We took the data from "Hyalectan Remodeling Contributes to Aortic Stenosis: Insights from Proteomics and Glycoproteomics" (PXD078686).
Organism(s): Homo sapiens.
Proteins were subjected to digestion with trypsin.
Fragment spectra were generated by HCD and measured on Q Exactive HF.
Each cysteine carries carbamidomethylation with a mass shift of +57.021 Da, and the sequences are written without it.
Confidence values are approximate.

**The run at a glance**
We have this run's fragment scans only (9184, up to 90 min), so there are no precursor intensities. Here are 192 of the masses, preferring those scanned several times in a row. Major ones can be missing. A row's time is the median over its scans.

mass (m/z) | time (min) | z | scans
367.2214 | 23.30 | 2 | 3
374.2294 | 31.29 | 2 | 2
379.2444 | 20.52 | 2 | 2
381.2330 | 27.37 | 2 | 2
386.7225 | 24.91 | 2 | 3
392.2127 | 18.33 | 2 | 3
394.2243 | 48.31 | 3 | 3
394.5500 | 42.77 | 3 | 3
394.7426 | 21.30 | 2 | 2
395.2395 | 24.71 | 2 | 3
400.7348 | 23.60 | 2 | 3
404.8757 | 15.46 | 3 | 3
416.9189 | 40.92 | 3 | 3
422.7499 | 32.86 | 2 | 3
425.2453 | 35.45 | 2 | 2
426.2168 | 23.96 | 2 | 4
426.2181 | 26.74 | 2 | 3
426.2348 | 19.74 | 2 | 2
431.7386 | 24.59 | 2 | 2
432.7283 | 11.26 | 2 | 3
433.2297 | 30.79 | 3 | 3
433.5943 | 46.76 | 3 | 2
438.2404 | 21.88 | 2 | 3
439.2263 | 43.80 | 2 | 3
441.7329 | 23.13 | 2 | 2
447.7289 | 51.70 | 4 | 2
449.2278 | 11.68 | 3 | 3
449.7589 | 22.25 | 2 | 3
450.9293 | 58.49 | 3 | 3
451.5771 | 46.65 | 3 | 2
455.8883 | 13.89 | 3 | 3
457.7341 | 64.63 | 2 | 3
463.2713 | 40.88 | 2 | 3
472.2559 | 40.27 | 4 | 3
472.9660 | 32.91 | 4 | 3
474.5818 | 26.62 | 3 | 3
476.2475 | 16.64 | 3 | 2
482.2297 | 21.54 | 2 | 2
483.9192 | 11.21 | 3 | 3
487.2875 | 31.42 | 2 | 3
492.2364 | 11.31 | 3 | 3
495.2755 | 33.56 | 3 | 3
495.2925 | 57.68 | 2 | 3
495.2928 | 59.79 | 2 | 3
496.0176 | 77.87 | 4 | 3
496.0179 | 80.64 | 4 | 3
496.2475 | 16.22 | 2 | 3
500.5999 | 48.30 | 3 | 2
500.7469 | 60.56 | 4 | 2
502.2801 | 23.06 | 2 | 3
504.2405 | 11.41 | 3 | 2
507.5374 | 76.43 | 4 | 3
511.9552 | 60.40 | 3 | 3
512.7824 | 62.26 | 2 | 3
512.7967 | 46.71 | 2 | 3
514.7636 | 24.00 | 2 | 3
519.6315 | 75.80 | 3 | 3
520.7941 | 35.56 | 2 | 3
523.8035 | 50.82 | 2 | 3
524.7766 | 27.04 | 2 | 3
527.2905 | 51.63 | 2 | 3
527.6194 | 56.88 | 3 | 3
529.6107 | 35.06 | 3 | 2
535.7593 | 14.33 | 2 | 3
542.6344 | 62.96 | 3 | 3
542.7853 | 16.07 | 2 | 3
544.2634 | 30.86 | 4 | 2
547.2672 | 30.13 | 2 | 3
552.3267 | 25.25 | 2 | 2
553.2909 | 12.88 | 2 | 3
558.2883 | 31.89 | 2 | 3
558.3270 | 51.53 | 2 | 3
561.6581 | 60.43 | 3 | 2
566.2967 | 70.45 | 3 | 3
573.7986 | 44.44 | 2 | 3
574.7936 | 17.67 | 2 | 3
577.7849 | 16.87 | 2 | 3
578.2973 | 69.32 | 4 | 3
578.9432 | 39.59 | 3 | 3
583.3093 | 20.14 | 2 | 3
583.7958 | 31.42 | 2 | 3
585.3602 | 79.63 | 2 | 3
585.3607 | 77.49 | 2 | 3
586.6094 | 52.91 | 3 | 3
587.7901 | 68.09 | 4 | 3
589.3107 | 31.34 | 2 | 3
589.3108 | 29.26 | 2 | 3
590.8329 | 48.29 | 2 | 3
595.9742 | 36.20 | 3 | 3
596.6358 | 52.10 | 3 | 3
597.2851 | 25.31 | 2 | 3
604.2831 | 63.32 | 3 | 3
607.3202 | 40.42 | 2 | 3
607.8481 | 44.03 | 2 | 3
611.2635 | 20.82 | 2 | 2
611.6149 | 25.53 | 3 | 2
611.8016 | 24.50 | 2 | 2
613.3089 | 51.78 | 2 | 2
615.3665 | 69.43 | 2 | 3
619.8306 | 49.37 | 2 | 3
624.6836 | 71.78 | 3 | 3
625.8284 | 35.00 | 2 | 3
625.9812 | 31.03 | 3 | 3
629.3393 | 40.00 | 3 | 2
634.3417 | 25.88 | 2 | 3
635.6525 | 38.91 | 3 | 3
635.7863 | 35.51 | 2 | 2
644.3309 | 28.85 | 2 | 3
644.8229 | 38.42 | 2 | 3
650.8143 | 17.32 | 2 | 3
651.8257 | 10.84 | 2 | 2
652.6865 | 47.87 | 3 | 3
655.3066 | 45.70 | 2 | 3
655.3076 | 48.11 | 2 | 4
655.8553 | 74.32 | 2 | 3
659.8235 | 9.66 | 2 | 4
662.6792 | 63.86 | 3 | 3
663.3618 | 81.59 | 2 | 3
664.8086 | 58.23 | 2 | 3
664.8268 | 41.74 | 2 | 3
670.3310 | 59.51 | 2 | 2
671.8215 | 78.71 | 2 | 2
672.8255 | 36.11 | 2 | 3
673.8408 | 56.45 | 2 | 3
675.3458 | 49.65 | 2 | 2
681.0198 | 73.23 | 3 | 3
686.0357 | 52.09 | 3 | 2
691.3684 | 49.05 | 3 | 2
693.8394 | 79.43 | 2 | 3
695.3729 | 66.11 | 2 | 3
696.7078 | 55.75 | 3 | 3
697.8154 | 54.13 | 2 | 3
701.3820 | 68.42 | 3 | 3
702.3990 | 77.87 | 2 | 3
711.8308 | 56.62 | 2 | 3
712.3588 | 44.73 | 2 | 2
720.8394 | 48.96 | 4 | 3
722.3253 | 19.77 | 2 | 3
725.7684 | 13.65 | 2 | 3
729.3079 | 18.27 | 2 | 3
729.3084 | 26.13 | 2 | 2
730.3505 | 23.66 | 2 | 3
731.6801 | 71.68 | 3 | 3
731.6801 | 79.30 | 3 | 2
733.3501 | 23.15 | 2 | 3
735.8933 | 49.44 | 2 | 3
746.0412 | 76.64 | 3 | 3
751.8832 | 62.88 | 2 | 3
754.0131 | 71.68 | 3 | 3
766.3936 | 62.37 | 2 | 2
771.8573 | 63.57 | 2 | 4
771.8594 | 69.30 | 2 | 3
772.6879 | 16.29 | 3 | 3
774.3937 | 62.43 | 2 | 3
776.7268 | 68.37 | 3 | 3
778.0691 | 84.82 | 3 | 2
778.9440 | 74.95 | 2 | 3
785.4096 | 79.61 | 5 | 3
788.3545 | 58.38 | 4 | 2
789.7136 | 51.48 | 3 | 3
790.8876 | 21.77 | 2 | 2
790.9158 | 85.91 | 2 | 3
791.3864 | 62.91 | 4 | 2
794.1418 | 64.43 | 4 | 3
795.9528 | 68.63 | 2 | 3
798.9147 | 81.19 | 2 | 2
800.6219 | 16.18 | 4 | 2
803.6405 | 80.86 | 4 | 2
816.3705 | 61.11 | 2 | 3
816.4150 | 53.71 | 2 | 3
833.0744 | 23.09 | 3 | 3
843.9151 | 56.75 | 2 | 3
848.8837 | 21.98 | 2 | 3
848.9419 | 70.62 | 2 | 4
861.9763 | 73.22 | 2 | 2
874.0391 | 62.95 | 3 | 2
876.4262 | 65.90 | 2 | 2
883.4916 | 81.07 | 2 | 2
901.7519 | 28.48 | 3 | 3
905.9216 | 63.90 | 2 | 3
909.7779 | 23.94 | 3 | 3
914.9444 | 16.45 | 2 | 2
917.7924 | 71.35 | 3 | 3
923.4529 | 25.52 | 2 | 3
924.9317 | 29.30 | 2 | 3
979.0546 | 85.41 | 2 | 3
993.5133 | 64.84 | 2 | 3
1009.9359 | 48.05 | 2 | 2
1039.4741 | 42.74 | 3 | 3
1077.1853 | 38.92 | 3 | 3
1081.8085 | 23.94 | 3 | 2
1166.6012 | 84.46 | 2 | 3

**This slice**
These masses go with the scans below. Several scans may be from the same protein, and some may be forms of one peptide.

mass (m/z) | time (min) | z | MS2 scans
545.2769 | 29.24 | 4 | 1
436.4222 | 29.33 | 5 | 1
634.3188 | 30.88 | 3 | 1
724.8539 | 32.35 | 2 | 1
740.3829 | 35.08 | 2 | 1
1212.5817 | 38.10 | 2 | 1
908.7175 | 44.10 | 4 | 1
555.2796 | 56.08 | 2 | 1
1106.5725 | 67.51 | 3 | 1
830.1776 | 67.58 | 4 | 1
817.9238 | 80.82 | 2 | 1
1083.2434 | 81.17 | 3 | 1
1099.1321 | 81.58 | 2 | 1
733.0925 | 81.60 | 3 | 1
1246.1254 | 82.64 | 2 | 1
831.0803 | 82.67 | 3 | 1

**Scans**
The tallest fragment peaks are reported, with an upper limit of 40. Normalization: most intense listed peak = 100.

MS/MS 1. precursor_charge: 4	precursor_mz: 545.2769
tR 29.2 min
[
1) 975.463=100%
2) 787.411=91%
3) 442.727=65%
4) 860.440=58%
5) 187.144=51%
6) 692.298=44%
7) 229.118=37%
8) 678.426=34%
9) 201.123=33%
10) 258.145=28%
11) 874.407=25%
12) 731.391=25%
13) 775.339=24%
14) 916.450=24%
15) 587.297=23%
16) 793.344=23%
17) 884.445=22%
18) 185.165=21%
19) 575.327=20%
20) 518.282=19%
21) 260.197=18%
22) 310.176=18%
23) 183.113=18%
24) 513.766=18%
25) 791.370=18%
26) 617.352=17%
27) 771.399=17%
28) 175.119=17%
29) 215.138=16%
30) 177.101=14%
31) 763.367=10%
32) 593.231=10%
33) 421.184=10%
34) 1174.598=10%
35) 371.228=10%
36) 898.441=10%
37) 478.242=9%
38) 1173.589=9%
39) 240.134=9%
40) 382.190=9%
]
Proposed sequence: VPGHEDGVTISGLEPDHKYK, good
Annotated peaks:
[
1) 975.463=100% (?)
2) 787.411=91% (y6)
3) 442.727=65% (?)
4) 860.440=58% (?)
5) 187.144=51% (?)
6) 692.298=44% (b7)
7) 229.118=37% (?)
8) 678.426=34% (?)
9) 201.123=33% (?)
10) 258.145=28% (int. GVT)
11) 874.407=25% (b9-H2O)
12) 731.391=25% (?)
13) 775.339=24% (?)
14) 916.450=24% (y7)
15) 587.297=23% (y10(2+))
16) 793.344=23% (?)
17) 884.445=22% (?)
18) 185.165=21% (?)
19) 575.327=20% (y4)
20) 518.282=19% (?)
21) 260.197=18% (?)
22) 310.176=18% (y2)
23) 183.113=18% (?)
24) 513.766=18% (?)
25) 791.370=18% (b8)
26) 617.352=17% (?)
27) 771.399=17% (?)
28) 175.119=17% (?)
29) 215.138=16% (?)
30) 177.101=14% (?)
31) 763.367=10% (a8)
32) 593.231=10% (int. PGHEDG)
33) 421.184=10% (int. PGHE)
34) 1174.598=10% (y10+i)
35) 371.228=10% (int. GVTI)
36) 898.441=10% (y7-H2O)
37) 478.242=9% (int. PDHK)
38) 1173.589=9% (y10)
39) 240.134=9% (int. GVT-H2O)
40) 382.190=9% (?)
]

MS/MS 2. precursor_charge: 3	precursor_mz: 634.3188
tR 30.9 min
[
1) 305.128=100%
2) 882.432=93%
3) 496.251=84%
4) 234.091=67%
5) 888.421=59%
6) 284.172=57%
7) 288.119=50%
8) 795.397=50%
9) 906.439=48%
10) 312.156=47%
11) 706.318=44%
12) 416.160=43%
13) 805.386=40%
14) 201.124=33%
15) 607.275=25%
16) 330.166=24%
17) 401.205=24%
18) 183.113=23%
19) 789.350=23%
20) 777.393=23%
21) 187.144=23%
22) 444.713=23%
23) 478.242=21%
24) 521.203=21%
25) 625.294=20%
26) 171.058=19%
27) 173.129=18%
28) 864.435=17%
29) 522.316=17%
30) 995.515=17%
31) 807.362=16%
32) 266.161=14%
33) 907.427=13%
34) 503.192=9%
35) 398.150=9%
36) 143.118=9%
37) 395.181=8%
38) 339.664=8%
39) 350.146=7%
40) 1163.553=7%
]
Proposed sequence: VPGHEEGVTISGLEPDHK, firm
Annotated peaks:
[
1) 305.128=100% (?)
2) 882.432=93% (y8)
3) 496.251=84% (y4)
4) 234.091=67% (?)
5) 888.421=59% (b9-H2O)
6) 284.172=57% (y2)
7) 288.119=50% (?)
8) 795.397=50% (y7)
9) 906.439=48% (b9)
10) 312.156=47% (?)
11) 706.318=44% (b7)
12) 416.160=43% (?)
13) 805.386=40% (b8)
14) 201.124=33% (int. VT)
15) 607.275=25% (y5-H2O)
16) 330.166=24% (?)
17) 401.205=24% (?)
18) 183.113=23% (int. VT-H2O)
19) 789.350=23% (?)
20) 777.393=23% (y7-H2O)
21) 187.144=23% (?)
22) 444.713=23% (b9-H2O(2+))
23) 478.242=21% (y4-H2O)
24) 521.203=21% (?)
25) 625.294=20% (y5)
26) 171.058=19% (?)
27) 173.129=18% (int. VT-CO)
28) 864.435=17% (?)
29) 522.316=17% (?)
30) 995.515=17% (y9)
31) 807.362=16% (?)
32) 266.161=14% (y2-H2O)
33) 907.427=13% (?)
34) 503.192=9% (?)
35) 398.150=9% (?)
36) 143.118=9% (?)
37) 395.181=8% (?)
38) 339.664=8% (?)
39) 350.146=7% (int. PDH)
40) 1163.553=7% (b12)
]

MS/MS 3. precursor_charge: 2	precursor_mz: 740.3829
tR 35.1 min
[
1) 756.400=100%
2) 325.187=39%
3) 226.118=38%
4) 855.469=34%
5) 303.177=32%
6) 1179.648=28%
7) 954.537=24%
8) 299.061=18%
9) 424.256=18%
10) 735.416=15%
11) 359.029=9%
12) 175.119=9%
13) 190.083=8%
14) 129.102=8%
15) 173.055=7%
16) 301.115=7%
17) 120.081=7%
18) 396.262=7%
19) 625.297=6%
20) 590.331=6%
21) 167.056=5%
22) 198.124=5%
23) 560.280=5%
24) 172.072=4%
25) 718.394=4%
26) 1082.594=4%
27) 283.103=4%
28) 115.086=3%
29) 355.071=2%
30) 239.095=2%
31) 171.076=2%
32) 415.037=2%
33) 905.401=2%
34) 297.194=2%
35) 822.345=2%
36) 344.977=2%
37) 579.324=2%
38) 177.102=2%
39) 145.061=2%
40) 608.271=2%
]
Proposed sequence: DGQPQVVPVAADQR, firm
Annotated peaks:
[
1) 756.400=100% (y7)
2) 325.187=39% (int. PQV)
3) 226.118=38% (int. QP)
4) 855.469=34% (y8)
5) 303.177=32% (y2)
6) 1179.648=28% (y11)
7) 954.537=24% (y9)
8) 299.061=18% (?)
9) 424.256=18% (int. PQVV)
10) 735.416=15% (?)
11) 359.029=9% (?)
12) 175.119=9% (y1)
13) 190.083=8% (?)
14) 129.102=8% (?)
15) 173.055=7% (b2)
16) 301.115=7% (b3)
17) 120.081=7% (?)
18) 396.262=7% (?)
19) 625.297=6% (b6)
20) 590.331=6% (y11(2+))
21) 167.056=5% (?)
22) 198.124=5% (int. QP-CO)
23) 560.280=5% (y5)
24) 172.072=4% (?)
25) 718.394=4% (?)
26) 1082.594=4% (y10)
27) 283.103=4% (b3-H2O)
28) 115.086=3% (?)
29) 355.071=2% (?)
30) 239.095=2% (?)
31) 171.076=2% (?)
32) 415.037=2% (?)
33) 905.401=2% (?)
34) 297.194=2% (?)
35) 822.345=2% (?)
36) 344.977=2% (?)
37) 579.324=2% (?)
38) 177.102=2% (?)
39) 145.061=2% (a2)
40) 608.271=2% (b6-NH3)
]

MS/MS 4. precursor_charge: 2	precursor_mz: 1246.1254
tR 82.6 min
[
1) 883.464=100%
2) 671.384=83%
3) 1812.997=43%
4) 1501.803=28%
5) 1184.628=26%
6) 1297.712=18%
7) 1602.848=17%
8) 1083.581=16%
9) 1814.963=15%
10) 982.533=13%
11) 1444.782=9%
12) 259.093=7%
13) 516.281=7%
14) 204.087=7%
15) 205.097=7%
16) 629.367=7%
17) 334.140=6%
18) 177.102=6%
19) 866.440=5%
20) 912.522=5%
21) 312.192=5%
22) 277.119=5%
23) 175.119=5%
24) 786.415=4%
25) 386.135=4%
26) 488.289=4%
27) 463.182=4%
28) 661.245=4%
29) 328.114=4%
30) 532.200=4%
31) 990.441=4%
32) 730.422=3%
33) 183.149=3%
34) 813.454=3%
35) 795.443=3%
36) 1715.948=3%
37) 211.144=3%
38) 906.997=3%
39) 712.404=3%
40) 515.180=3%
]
Proposed sequence: GFEESEPLTGFLTTVPDGPTQLR, firm
Annotated peaks:
[
1) 883.464=100% (y8)
2) 671.384=83% (y6)
3) 1812.997=43% (y17)
4) 1501.803=28% (y14)
5) 1184.628=26% (y11)
6) 1297.712=18% (y12)
7) 1602.848=17% (y15)
8) 1083.581=16% (y10)
9) 1814.963=15% (?)
10) 982.533=13% (y9)
11) 1444.782=9% (y13)
12) 259.093=7% (int. EE)
13) 516.281=7% (int. PLTGF)
14) 204.087=7% (?)
15) 205.097=7% (b2)
16) 629.367=7% (int. PLTGFL)
17) 334.140=6% (b3)
18) 177.102=6% (a2)
19) 866.440=5% (y8-NH3)
20) 912.522=5% (?)
21) 312.192=5% (int. PLT)
22) 277.119=5% (int. FE)
23) 175.119=5% (y1)
24) 786.415=4% (y7)
25) 386.135=4% (?)
26) 488.289=4% (?)
27) 463.182=4% (b4)
28) 661.245=4% (b6-H2O)
29) 328.114=4% (?)
30) 532.200=4% (b5-H2O)
31) 990.441=4% (b9)
32) 730.422=3% (?)
33) 183.149=3% (int. PL-CO)
34) 813.454=3% (?)
35) 795.443=3% (?)
36) 1715.948=3% (y16)
37) 211.144=3% (int. PL)
38) 906.997=3% (y17(2+))
39) 712.404=3% (?)
40) 515.180=3% (?)
]

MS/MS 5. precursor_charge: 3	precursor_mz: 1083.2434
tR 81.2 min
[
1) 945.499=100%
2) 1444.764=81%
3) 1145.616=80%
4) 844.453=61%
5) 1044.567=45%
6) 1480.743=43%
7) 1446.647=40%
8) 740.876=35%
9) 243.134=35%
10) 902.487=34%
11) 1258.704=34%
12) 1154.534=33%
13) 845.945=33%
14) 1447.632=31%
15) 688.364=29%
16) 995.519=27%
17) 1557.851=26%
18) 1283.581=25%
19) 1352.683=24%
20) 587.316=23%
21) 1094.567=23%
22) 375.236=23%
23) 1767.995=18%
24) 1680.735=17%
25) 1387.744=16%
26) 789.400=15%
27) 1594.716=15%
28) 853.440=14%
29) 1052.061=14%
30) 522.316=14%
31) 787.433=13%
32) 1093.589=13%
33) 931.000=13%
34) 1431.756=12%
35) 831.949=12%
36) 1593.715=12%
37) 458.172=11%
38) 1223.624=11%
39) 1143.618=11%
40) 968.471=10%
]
Proposed sequence: KEEPPRPEFLEQPLLGELTVTGVTPDSLR, firm
Annotated peaks:
[
1) 945.499=100% (y9)
2) 1444.764=81% (y14)
3) 1145.616=80% (y11)
4) 844.453=61% (y8)
5) 1044.567=45% (y10)
6) 1480.743=43% (b12)
7) 1446.647=40% (?)
8) 740.876=35% (b12(2+))
9) 243.134=35% (int. LE)
10) 902.487=34% (b15(2+))
11) 1258.704=34% (y12)
12) 1154.534=33% (?)
13) 845.945=33% (b14(2+))
14) 1447.632=31% (?)
15) 688.364=29% (y6)
16) 995.519=27% (b17(2+))
17) 1557.851=26% (y15)
18) 1283.581=25% (?)
19) 1352.683=24% (b11)
20) 587.316=23% (y5)
21) 1094.567=23% (?)
22) 375.236=23% (y3)
23) 1767.995=18% (y17)
24) 1680.735=17% (?)
25) 1387.744=16% (y13)
26) 789.400=15% (b13(2+))
27) 1594.716=15% (?)
28) 853.440=14% (?)
29) 1052.061=14% (b18(2+))
30) 522.316=14% (?)
31) 787.433=13% (y7)
32) 1093.589=13% (b19-H2O(2+))
33) 931.000=13% (b16(2+))
34) 1431.756=12% (?)
35) 831.949=12% (?)
36) 1593.715=12% (?)
37) 458.172=11% (?)
38) 1223.624=11% (?)
39) 1143.618=11% (?)
40) 968.471=10% (?)
]

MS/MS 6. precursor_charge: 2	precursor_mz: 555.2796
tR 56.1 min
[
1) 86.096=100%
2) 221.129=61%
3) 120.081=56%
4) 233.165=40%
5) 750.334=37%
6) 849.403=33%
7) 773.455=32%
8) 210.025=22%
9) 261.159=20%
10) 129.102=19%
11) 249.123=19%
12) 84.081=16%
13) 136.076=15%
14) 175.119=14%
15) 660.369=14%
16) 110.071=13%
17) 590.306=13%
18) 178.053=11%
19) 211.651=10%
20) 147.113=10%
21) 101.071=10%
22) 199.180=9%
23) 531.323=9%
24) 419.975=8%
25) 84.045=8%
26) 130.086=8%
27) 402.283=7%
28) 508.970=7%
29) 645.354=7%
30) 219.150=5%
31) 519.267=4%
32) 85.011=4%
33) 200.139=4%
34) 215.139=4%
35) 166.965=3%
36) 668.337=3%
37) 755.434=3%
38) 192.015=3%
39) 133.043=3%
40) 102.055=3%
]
Proposed sequence: LFVCASWAR, firm
Annotated peaks:
[
1) 86.096=100% (imm(L/I))
2) 221.129=61% (?)
3) 120.081=56% (imm(F))
4) 233.165=40% (a2)
5) 750.334=37% (y6)
6) 849.403=33% (y7)
7) 773.455=32% (?)
8) 210.025=22% (?)
9) 261.159=20% (b2)
10) 129.102=19% (?)
11) 249.123=19% (?)
12) 84.081=16% (?)
13) 136.076=15% (?)
14) 175.119=14% (y1)
15) 660.369=14% (?)
16) 110.071=13% (?)
17) 590.306=13% (y5)
18) 178.053=11% (?)
19) 211.651=10% (?)
20) 147.113=10% (?)
21) 101.071=10% (?)
22) 199.180=9% (?)
23) 531.323=9% (?)
24) 419.975=8% (?)
25) 84.045=8% (?)
26) 130.086=8% (?)
27) 402.283=7% (?)
28) 508.970=7% (?)
29) 645.354=7% (?)
30) 219.150=5% (?)
31) 519.267=4% (y4)
32) 85.011=4% (?)
33) 200.139=4% (?)
34) 215.139=4% (?)
35) 166.965=3% (?)
36) 668.337=3% (?)
37) 755.434=3% (?)
38) 192.015=3% (?)
39) 133.043=3% (imm(C(cam)))
40) 102.055=3% (?)
]

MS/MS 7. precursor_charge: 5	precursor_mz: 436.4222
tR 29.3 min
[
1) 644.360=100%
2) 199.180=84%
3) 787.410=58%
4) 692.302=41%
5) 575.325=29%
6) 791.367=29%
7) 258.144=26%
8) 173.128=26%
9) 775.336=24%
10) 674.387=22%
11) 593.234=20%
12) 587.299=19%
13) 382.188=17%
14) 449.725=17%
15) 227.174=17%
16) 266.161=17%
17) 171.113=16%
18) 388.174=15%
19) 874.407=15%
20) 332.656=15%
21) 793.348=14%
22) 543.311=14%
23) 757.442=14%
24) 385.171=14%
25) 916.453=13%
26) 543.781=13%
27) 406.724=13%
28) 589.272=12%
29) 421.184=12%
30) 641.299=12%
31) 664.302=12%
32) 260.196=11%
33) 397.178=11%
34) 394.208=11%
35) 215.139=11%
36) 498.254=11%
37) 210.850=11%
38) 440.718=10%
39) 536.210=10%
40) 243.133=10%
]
The same neutral mass as scan 1, in a different charge state and at about the same time. The peaks in common include that scan's b7, b8, y4, y6, y7 and y10(2+).
Proposed sequence: VPGHEDGVTISGLEPDHKYK, good
Annotated peaks:
[
1) 644.360=100% (?)
2) 199.180=84% (?)
3) 787.410=58% (y6)
4) 692.302=41% (b7)
5) 575.325=29% (y4)
6) 791.367=29% (b8)
7) 258.144=26% (int. GVT)
8) 173.128=26% (?)
9) 775.336=24% (?)
10) 674.387=22% (?)
11) 593.234=20% (int. PGHEDG)
12) 587.299=19% (y10(2+))
13) 382.188=17% (?)
14) 449.725=17% (y7-H2O(2+))
15) 227.174=17% (?)
16) 266.161=17% (?)
17) 171.113=16% (?)
18) 388.174=15% (?)
19) 874.407=15% (b9-H2O)
20) 332.656=15% (?)
21) 793.348=14% (?)
22) 543.311=14% (?)
23) 757.442=14% (?)
24) 385.171=14% (?)
25) 916.453=13% (y7)
26) 543.781=13% (y9(2+))
27) 406.724=13% (?)
28) 589.272=12% (?)
29) 421.184=12% (int. PGHE)
30) 641.299=12% (int. PDHKY)
31) 664.302=12% (a7)
32) 260.196=11% (?)
33) 397.178=11% (?)
34) 394.208=11% (y6(2+))
35) 215.139=11% (?)
36) 498.254=11% (?)
37) 210.850=11% (?)
38) 440.718=10% (?)
39) 536.210=10% (int. PGHED)
40) 243.133=10% (?)
]

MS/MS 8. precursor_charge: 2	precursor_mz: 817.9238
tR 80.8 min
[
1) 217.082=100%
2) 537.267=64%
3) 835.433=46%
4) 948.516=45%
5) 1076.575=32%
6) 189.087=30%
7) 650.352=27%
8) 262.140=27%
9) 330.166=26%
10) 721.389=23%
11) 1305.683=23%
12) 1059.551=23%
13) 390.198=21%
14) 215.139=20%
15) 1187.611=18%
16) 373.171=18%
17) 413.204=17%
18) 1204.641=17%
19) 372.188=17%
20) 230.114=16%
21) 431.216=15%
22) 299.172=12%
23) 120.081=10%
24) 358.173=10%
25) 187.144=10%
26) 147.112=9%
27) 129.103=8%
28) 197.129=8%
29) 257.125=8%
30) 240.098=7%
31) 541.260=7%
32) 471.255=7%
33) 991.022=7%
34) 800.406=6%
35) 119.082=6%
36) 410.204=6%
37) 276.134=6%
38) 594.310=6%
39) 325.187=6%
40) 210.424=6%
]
Proposed sequence: SELTQQLNALFQDK, firm
Annotated peaks:
[
1) 217.082=100% (b2)
2) 537.267=64% (y4)
3) 835.433=46% (y7)
4) 948.516=45% (y8)
5) 1076.575=32% (y9)
6) 189.087=30% (a2)
7) 650.352=27% (y5)
8) 262.140=27% (y2)
9) 330.166=26% (b3)
10) 721.389=23% (y6)
11) 1305.683=23% (y11)
12) 1059.551=23% (y9-NH3)
13) 390.198=21% (y3)
14) 215.139=20% (int. LT)
15) 1187.611=18% (y10-NH3)
16) 373.171=18% (y3-NH3)
17) 413.204=17% (b4-H2O)
18) 1204.641=17% (y10)
19) 372.188=17% (y3-H2O)
20) 230.114=16% (int. TQ)
21) 431.216=15% (b4)
22) 299.172=12% (int. LNA)
23) 120.081=10% (imm(F))
24) 358.173=10% (int. TQQ)
25) 187.144=10% (int. LT-CO)
26) 147.112=9% (y1)
27) 129.103=8% (y1-H2O)
28) 197.129=8% (int. LT-H2O)
29) 257.125=8% (int. QQ)
30) 240.098=7% (?)
31) 541.260=7% (b5-H2O)
32) 471.255=7% (int. LTQQ)
33) 991.022=7% (?)
34) 800.406=6% (?)
35) 119.082=6% (?)
36) 410.204=6% (?)
37) 276.134=6% (int. FQ)
38) 594.310=6% (y10-NH3(2+))
39) 325.187=6% (?)
40) 210.424=6% (?)
]

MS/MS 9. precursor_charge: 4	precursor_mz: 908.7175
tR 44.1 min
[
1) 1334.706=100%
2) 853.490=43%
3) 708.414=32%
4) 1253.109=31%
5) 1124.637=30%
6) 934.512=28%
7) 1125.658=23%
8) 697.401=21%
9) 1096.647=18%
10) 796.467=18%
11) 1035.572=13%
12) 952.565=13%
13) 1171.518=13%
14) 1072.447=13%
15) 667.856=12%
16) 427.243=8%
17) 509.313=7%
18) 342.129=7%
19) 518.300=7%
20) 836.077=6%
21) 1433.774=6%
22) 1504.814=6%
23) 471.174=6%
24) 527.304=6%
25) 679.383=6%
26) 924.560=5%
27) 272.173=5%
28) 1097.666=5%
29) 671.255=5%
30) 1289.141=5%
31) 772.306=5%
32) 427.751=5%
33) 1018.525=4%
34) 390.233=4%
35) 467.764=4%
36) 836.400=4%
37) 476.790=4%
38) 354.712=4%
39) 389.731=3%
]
Proposed sequence: RVGPVSTVGVTAPEDEAETTQAVPTTTPEPPNKPR isolated at M+3, good
Annotated peaks:
[
1) 1334.706=100% (y12)
2) 853.490=43% (b9)
3) 708.414=32% (y6)
4) 1253.109=31% (y23(2+))
5) 1124.637=30% (b12)
6) 934.512=28% (y8)
7) 1125.658=23% (?)
8) 697.401=21% (b7)
9) 1096.647=18% (a12)
10) 796.467=18% (b8)
11) 1035.572=13% (y9)
12) 952.565=13% (b10)
13) 1171.518=13% (?)
14) 1072.447=13% (?)
15) 667.856=12% (y12(2+))
16) 427.243=8% (b9(2+))
17) 509.313=7% (b5)
18) 342.129=7% (int. PED)
19) 518.300=7% (b11-H2O(2+))
20) 836.077=6% (?)
21) 1433.774=6% (y13)
22) 1504.814=6% (y14)
23) 471.174=6% (int. PEDE)
24) 527.304=6% (b11(2+))
25) 679.383=6% (b7-H2O)
26) 924.560=5% (a10)
27) 272.173=5% (y2)
28) 1097.666=5% (?)
29) 671.255=5% (int. PEDEAE)
30) 1289.141=5% (b26-NH3(2+))
31) 772.306=5% (?)
32) 427.751=5% (?)
33) 1018.525=4% (y9-NH3)
34) 390.233=4% (b8-H2O(2+)+i)
35) 467.764=4% (y8(2+))
36) 836.400=4% (?)
37) 476.790=4% (b10(2+))
38) 354.712=4% (y6(2+))
39) 389.731=3% (b8-H2O(2+))
]

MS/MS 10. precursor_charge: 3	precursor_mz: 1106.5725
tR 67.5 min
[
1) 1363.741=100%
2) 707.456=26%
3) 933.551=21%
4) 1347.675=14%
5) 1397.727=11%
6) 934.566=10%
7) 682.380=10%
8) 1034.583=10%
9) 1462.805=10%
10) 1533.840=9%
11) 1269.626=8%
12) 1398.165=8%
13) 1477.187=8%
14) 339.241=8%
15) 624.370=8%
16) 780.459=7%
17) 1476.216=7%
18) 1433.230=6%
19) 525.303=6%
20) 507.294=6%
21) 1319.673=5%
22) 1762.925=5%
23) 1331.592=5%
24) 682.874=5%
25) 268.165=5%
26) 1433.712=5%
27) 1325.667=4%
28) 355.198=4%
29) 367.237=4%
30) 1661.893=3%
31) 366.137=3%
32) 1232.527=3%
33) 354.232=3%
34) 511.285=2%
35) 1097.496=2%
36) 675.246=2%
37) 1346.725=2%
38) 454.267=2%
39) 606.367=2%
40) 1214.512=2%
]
Proposed sequence: LGPVSAVGVTEDEAETTQAVPTMTPEPPIKPR, good
Annotated peaks:
[
1) 1363.741=100% (y12)
2) 707.456=26% (y6)
3) 933.551=21% (y8)
4) 1347.675=14% (y25(2+))
5) 1397.727=11% (?)
6) 934.566=10% (?)
7) 682.380=10% (y12(2+))
8) 1034.583=10% (y9)
9) 1462.805=10% (y13)
10) 1533.840=9% (y14)
11) 1269.626=8% (y23(2+))
12) 1398.165=8% (?)
13) 1477.187=8% (?)
14) 339.241=8% (a4)
15) 624.370=8% (b7)
16) 780.459=7% (b9)
17) 1476.216=7% (y28(2+))
18) 1433.230=6% (?)
19) 525.303=6% (b6)
20) 507.294=6% (b6-H2O)
21) 1319.673=5% (?)
22) 1762.925=5% (y16)
23) 1331.592=5% (?)
24) 682.874=5% (?)
25) 268.165=5% (b3)
26) 1433.712=5% (?)
27) 1325.667=4% (b14)
28) 355.198=4% (int. PVSA)
29) 367.237=4% (b4)
30) 1661.893=3% (y15)
31) 366.137=3% (?)
32) 1232.527=3% (?)
33) 354.232=3% (y6(2+))
34) 511.285=2% (int. PVSAVG)
35) 1097.496=2% (?)
36) 675.246=2% (?)
37) 1346.725=2% (y12-NH3)
38) 454.267=2% (b5)
39) 606.367=2% (b7-H2O)
40) 1214.512=2% (?)
]

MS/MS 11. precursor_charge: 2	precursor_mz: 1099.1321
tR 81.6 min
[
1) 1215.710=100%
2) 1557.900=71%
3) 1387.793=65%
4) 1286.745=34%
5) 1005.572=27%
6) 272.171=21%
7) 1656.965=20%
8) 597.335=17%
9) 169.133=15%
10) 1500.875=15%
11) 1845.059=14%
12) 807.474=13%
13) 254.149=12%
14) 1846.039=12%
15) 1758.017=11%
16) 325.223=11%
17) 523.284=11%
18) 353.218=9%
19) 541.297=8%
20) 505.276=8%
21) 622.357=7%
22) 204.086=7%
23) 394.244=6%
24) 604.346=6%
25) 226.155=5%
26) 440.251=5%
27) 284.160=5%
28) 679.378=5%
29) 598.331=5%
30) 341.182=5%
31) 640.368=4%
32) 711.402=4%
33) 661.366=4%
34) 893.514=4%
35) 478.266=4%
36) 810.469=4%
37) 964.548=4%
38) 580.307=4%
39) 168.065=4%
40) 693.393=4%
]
Proposed sequence: VGPVSTVGITAPLPTPLPVEPR, firm
Annotated peaks:
[
1) 1215.710=100% (y11)
2) 1557.900=71% (y15)
3) 1387.793=65% (y13)
4) 1286.745=34% (y12)
5) 1005.572=27% (y9)
6) 272.171=21% (y2)
7) 1656.965=20% (y16)
8) 597.335=17% (y5)
9) 169.133=15% (?)
10) 1500.875=15% (y14)
11) 1845.059=14% (y18)
12) 807.474=13% (y7)
13) 254.149=12% (b3)
14) 1846.039=12% (?)
15) 1758.017=11% (y17)
16) 325.223=11% (a4)
17) 523.284=11% (b6-H2O)
18) 353.218=9% (b4)
19) 541.297=8% (b6)
20) 505.276=8% (?)
21) 622.357=7% (b7-H2O)
22) 204.086=7% (?)
23) 394.244=6% (?)
24) 604.346=6% (?)
25) 226.155=5% (a3)
26) 440.251=5% (b5)
27) 284.160=5% (int. PVS)
28) 679.378=5% (b8-H2O)
29) 598.331=5% (?)
30) 341.182=5% (int. GPVS)
31) 640.368=4% (b7)
32) 711.402=4% (?)
33) 661.366=4% (?)
34) 893.514=4% (b10-H2O)
35) 478.266=4% (?)
36) 810.469=4% (b9)
37) 964.548=4% (b11-H2O)
38) 580.307=4% (y5-NH3)
39) 168.065=4% (?)
40) 693.393=4% (y6-NH3)
]

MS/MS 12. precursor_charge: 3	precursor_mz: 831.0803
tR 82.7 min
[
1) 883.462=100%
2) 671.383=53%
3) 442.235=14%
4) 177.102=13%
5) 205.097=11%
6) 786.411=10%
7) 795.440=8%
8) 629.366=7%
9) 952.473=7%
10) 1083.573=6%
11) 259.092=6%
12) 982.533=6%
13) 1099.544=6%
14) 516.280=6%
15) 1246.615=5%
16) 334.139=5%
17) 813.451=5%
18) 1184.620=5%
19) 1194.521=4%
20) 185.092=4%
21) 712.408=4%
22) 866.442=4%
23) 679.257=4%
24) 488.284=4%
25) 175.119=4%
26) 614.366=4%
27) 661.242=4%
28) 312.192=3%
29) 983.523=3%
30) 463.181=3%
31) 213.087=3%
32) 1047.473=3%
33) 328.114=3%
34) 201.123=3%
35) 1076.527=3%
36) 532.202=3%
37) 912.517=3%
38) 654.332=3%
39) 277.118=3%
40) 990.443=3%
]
The same neutral mass as scan 4, in a different charge state and at about the same time. The peaks in common include scan 4's b9, y1, y6, y7, y8, y9, y10 and y11.
Proposed sequence: GFEESEPLTGFLTTVPDGPTQLR, firm
Annotated peaks:
[
1) 883.462=100% (y8)
2) 671.383=53% (y6)
3) 442.235=14% (y8(2+))
4) 177.102=13% (a2)
5) 205.097=11% (b2)
6) 786.411=10% (y7)
7) 795.440=8% (?)
8) 629.366=7% (int. PLTGFL)
9) 952.473=7% (?)
10) 1083.573=6% (y10)
11) 259.092=6% (int. EE)
12) 982.533=6% (y9)
13) 1099.544=6% (?)
14) 516.280=6% (int. PLTGF)
15) 1246.615=5% (?)
16) 334.139=5% (b3)
17) 813.451=5% (?)
18) 1184.620=5% (y11)
19) 1194.521=4% (b11)
20) 185.092=4% (int. PD-CO)
21) 712.408=4% (?)
22) 866.442=4% (y8-NH3)
23) 679.257=4% (b6)
24) 488.284=4% (?)
25) 175.119=4% (y1)
26) 614.366=4% (y5)
27) 661.242=4% (b6-H2O)
28) 312.192=3% (int. PLT)
29) 983.523=3% (?)
30) 463.181=3% (b4)
31) 213.087=3% (int. PD)
32) 1047.473=3% (b10)
33) 328.114=3% (?)
34) 201.123=3% (int. TV)
35) 1076.527=3% (?)
36) 532.202=3% (b5-H2O)
37) 912.517=3% (?)
38) 654.332=3% (?)
39) 277.118=3% (int. FE)
40) 990.443=3% (b9)
]

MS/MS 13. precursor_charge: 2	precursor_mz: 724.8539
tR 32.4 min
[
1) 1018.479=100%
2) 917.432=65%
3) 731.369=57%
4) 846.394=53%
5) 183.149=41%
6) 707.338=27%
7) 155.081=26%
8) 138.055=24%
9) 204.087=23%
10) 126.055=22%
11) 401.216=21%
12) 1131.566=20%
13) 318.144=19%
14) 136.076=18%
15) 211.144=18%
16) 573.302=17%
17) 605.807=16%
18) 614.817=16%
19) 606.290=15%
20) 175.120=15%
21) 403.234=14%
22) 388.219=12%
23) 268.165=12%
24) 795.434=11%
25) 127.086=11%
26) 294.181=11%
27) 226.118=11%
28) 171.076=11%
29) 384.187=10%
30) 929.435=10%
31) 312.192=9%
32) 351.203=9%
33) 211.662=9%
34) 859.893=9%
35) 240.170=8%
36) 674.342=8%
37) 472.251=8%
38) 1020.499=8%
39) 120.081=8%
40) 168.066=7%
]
Proposed sequence: YGPLTADGTTAPER, firm
Annotated peaks:
[
1) 1018.479=100% (y10)
2) 917.432=65% (y9)
3) 731.369=57% (y7)
4) 846.394=53% (y8)
5) 183.149=41% (int. PL-CO)
6) 707.338=27% (?)
7) 155.081=26% (int. GP)
8) 138.055=24% (?)
9) 204.087=23% (?)
10) 126.055=22% (?)
11) 401.216=21% (y3)
12) 1131.566=20% (y11)
13) 318.144=19% (b3)
14) 136.076=18% (imm(Y))
15) 211.144=18% (int. PL)
16) 573.302=17% (y5)
17) 605.807=16% (y12-H2O(2+))
18) 614.817=16% (y12(2+))
19) 606.290=15% (y12-NH3(2+))
20) 175.120=15% (y1)
21) 403.234=14% (?)
22) 388.219=12% (?)
23) 268.165=12% (int. GPL)
24) 795.434=11% (?)
25) 127.086=11% (int. GP-CO)
26) 294.181=11% (int. PLT-H2O)
27) 226.118=11% (?)
28) 171.076=11% (?)
29) 384.187=10% (y3-NH3)
30) 929.435=10% (?)
31) 312.192=9% (int. PLT)
32) 351.203=9% (?)
33) 211.662=9% (?)
34) 859.893=9% (?)
35) 240.170=8% (?)
36) 674.342=8% (y6)
37) 472.251=8% (y4)
38) 1020.499=8% (?)
39) 120.081=8% (?)
40) 168.066=7% (?)
]

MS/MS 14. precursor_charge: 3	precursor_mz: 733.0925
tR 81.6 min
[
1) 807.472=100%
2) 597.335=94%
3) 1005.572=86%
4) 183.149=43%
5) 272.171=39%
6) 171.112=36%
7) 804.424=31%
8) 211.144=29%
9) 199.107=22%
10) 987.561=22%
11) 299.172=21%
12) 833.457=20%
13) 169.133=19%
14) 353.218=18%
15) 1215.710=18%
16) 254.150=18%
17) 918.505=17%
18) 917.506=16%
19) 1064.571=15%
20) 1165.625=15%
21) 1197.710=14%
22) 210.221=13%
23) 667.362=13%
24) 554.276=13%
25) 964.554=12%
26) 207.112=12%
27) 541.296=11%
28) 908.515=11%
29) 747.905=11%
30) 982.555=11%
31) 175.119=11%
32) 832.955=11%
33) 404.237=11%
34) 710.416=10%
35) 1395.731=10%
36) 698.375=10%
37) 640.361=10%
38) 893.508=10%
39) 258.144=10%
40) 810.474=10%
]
The same neutral mass as scan 11, in a different charge state and at about the same time. Shared peaks include scan 11's b6, b7, b9, y2, y5, y7, y9 and y11.
Proposed sequence: VGPVSTVGITAPLPTPLPVEPR, firm
Annotated peaks:
[
1) 807.472=100% (y7)
2) 597.335=94% (y5)
3) 1005.572=86% (y9)
4) 183.149=43% (int. PL-CO)
5) 272.171=39% (y2)
6) 171.112=36% (int. GI)
7) 804.424=31% (?)
8) 211.144=29% (int. PL)
9) 199.107=22% (int. PT)
10) 987.561=22% (y9-H2O)
11) 299.172=21% (y5(2+))
12) 833.457=20% (?)
13) 169.133=19% (?)
14) 353.218=18% (b4)
15) 1215.710=18% (y11)
16) 254.150=18% (b3)
17) 918.505=17% (?)
18) 917.506=16% (?)
19) 1064.571=15% (?)
20) 1165.625=15% (?)
21) 1197.710=14% (?)
22) 210.221=13% (?)
23) 667.362=13% (?)
24) 554.276=13% (?)
25) 964.554=12% (b11-H2O)
26) 207.112=12% (?)
27) 541.296=11% (b6)
28) 908.515=11% (y8)
29) 747.905=11% (?)
30) 982.555=11% (b11)
31) 175.119=11% (y1)
32) 832.955=11% (?)
33) 404.237=11% (y7(2+))
34) 710.416=10% (y6)
35) 1395.731=10% (?)
36) 698.375=10% (?)
37) 640.361=10% (b7)
38) 893.508=10% (b10-H2O)
39) 258.144=10% (int. TVG)
40) 810.474=10% (b9)
]

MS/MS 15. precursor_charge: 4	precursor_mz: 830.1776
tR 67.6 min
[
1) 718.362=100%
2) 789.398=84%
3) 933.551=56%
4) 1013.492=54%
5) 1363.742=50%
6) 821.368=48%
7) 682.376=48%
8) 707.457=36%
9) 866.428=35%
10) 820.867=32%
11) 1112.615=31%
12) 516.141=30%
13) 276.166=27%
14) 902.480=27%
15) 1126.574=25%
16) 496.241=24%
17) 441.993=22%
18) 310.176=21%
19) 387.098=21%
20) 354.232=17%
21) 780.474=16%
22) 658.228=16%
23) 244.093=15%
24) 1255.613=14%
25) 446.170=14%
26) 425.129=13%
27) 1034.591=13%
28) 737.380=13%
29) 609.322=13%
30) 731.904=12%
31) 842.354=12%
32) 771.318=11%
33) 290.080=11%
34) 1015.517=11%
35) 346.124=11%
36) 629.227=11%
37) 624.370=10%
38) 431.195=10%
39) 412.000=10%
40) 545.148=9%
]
The same neutral mass as scan 10, at another charge and at about the same time. Recurring here: that scan's b7, b9, y6, y6(2+), y8, y9, y12 and y12(2+).
Proposed sequence: LGPVSAVGVTEDEAETTQAVPTMTPEPPIKPR, tentative
Annotated peaks:
[
1) 718.362=100% (?)
2) 789.398=84% (?)
3) 933.551=56% (y8)
4) 1013.492=54% (?)
5) 1363.742=50% (y12)
6) 821.368=48% (?)
7) 682.376=48% (y12(2+))
8) 707.457=36% (y6)
9) 866.428=35% (?)
10) 820.867=32% (?)
11) 1112.615=31% (?)
12) 516.141=30% (?)
13) 276.166=27% (?)
14) 902.480=27% (?)
15) 1126.574=25% (?)
16) 496.241=24% (?)
17) 441.993=22% (?)
18) 310.176=21% (?)
19) 387.098=21% (?)
20) 354.232=17% (y6(2+))
21) 780.474=16% (b9)
22) 658.228=16% (?)
23) 244.093=15% (?)
24) 1255.613=14% (?)
25) 446.170=14% (?)
26) 425.129=13% (?)
27) 1034.591=13% (y9)
28) 737.380=13% (?)
29) 609.322=13% (?)
30) 731.904=12% (y13(2+))
31) 842.354=12% (?)
32) 771.318=11% (?)
33) 290.080=11% (?)
34) 1015.517=11% (?)
35) 346.124=11% (int. TED)
36) 629.227=11% (?)
37) 624.370=10% (b7)
38) 431.195=10% (int. PTMT)
39) 412.000=10% (?)
40) 545.148=9% (?)
]

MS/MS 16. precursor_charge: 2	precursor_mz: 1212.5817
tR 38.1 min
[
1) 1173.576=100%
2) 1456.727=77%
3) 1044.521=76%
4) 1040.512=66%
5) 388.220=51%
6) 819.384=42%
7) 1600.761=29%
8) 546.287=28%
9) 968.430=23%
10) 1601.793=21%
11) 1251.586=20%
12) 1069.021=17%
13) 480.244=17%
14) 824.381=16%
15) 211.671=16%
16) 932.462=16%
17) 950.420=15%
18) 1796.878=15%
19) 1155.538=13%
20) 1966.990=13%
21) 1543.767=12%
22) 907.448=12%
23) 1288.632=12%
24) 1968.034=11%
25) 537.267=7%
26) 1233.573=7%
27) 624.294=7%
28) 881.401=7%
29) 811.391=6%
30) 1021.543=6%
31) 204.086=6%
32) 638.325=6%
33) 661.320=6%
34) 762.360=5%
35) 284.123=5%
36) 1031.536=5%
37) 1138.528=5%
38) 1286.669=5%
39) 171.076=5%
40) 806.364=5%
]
Proposed sequence: none found

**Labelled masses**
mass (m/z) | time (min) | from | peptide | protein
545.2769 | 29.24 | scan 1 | VPGHEDGVTISGLEPDHKYK | TNXB
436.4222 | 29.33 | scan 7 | VPGHEDGVTISGLEPDHKYK | TNXB
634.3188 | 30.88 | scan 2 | VPGHEEGVTISGLEPDHK | TNXB
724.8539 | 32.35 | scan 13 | YGPLTADGTTAPER | TNXB
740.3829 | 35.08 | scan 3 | DGQPQVVPVAADQR | TNXB
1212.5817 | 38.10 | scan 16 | not assigned | -
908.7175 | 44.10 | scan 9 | RVGPVSTVGVTAPEDEAETTQAVPTTTPEPPNKPR isolated at M+3 | TNXB
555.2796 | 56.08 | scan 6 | LFVCASWAR | MMP23B
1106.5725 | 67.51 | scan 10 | LGPVSAVGVTEDEAETTQAVPTMTPEPPIKPR | TNXB
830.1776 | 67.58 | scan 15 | LGPVSAVGVTEDEAETTQAVPTMTPEPPIKPR (uncertain) | TNXB, if the peptide is right
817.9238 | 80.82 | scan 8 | SELTQQLNALFQDK | APOA4
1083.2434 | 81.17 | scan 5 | KEEPPRPEFLEQPLLGELTVTGVTPDSLR | TNXB
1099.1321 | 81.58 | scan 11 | VGPVSTVGITAPLPTPLPVEPR | TNXB
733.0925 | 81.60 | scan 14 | VGPVSTVGITAPLPTPLPVEPR | TNXB
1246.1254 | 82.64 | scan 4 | GFEESEPLTGFLTTVPDGPTQLR | TNXB
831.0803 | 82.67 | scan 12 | GFEESEPLTGFLTTVPDGPTQLR | TNXB

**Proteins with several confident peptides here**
- Scans 1, 2, 3, 4, 5, 7, 9, 10, 11, 12, 13 and 14: 9 peptides of Tenascin-X (TNXB, P22105). These scans cover residues 1236-1278, 1512-1525, 2033-2050, 2240-2259, 2599-2630, 2812-2846, 3243-3264 and 3830-3852 of its 4244 residues. Scan 15 may belong here too.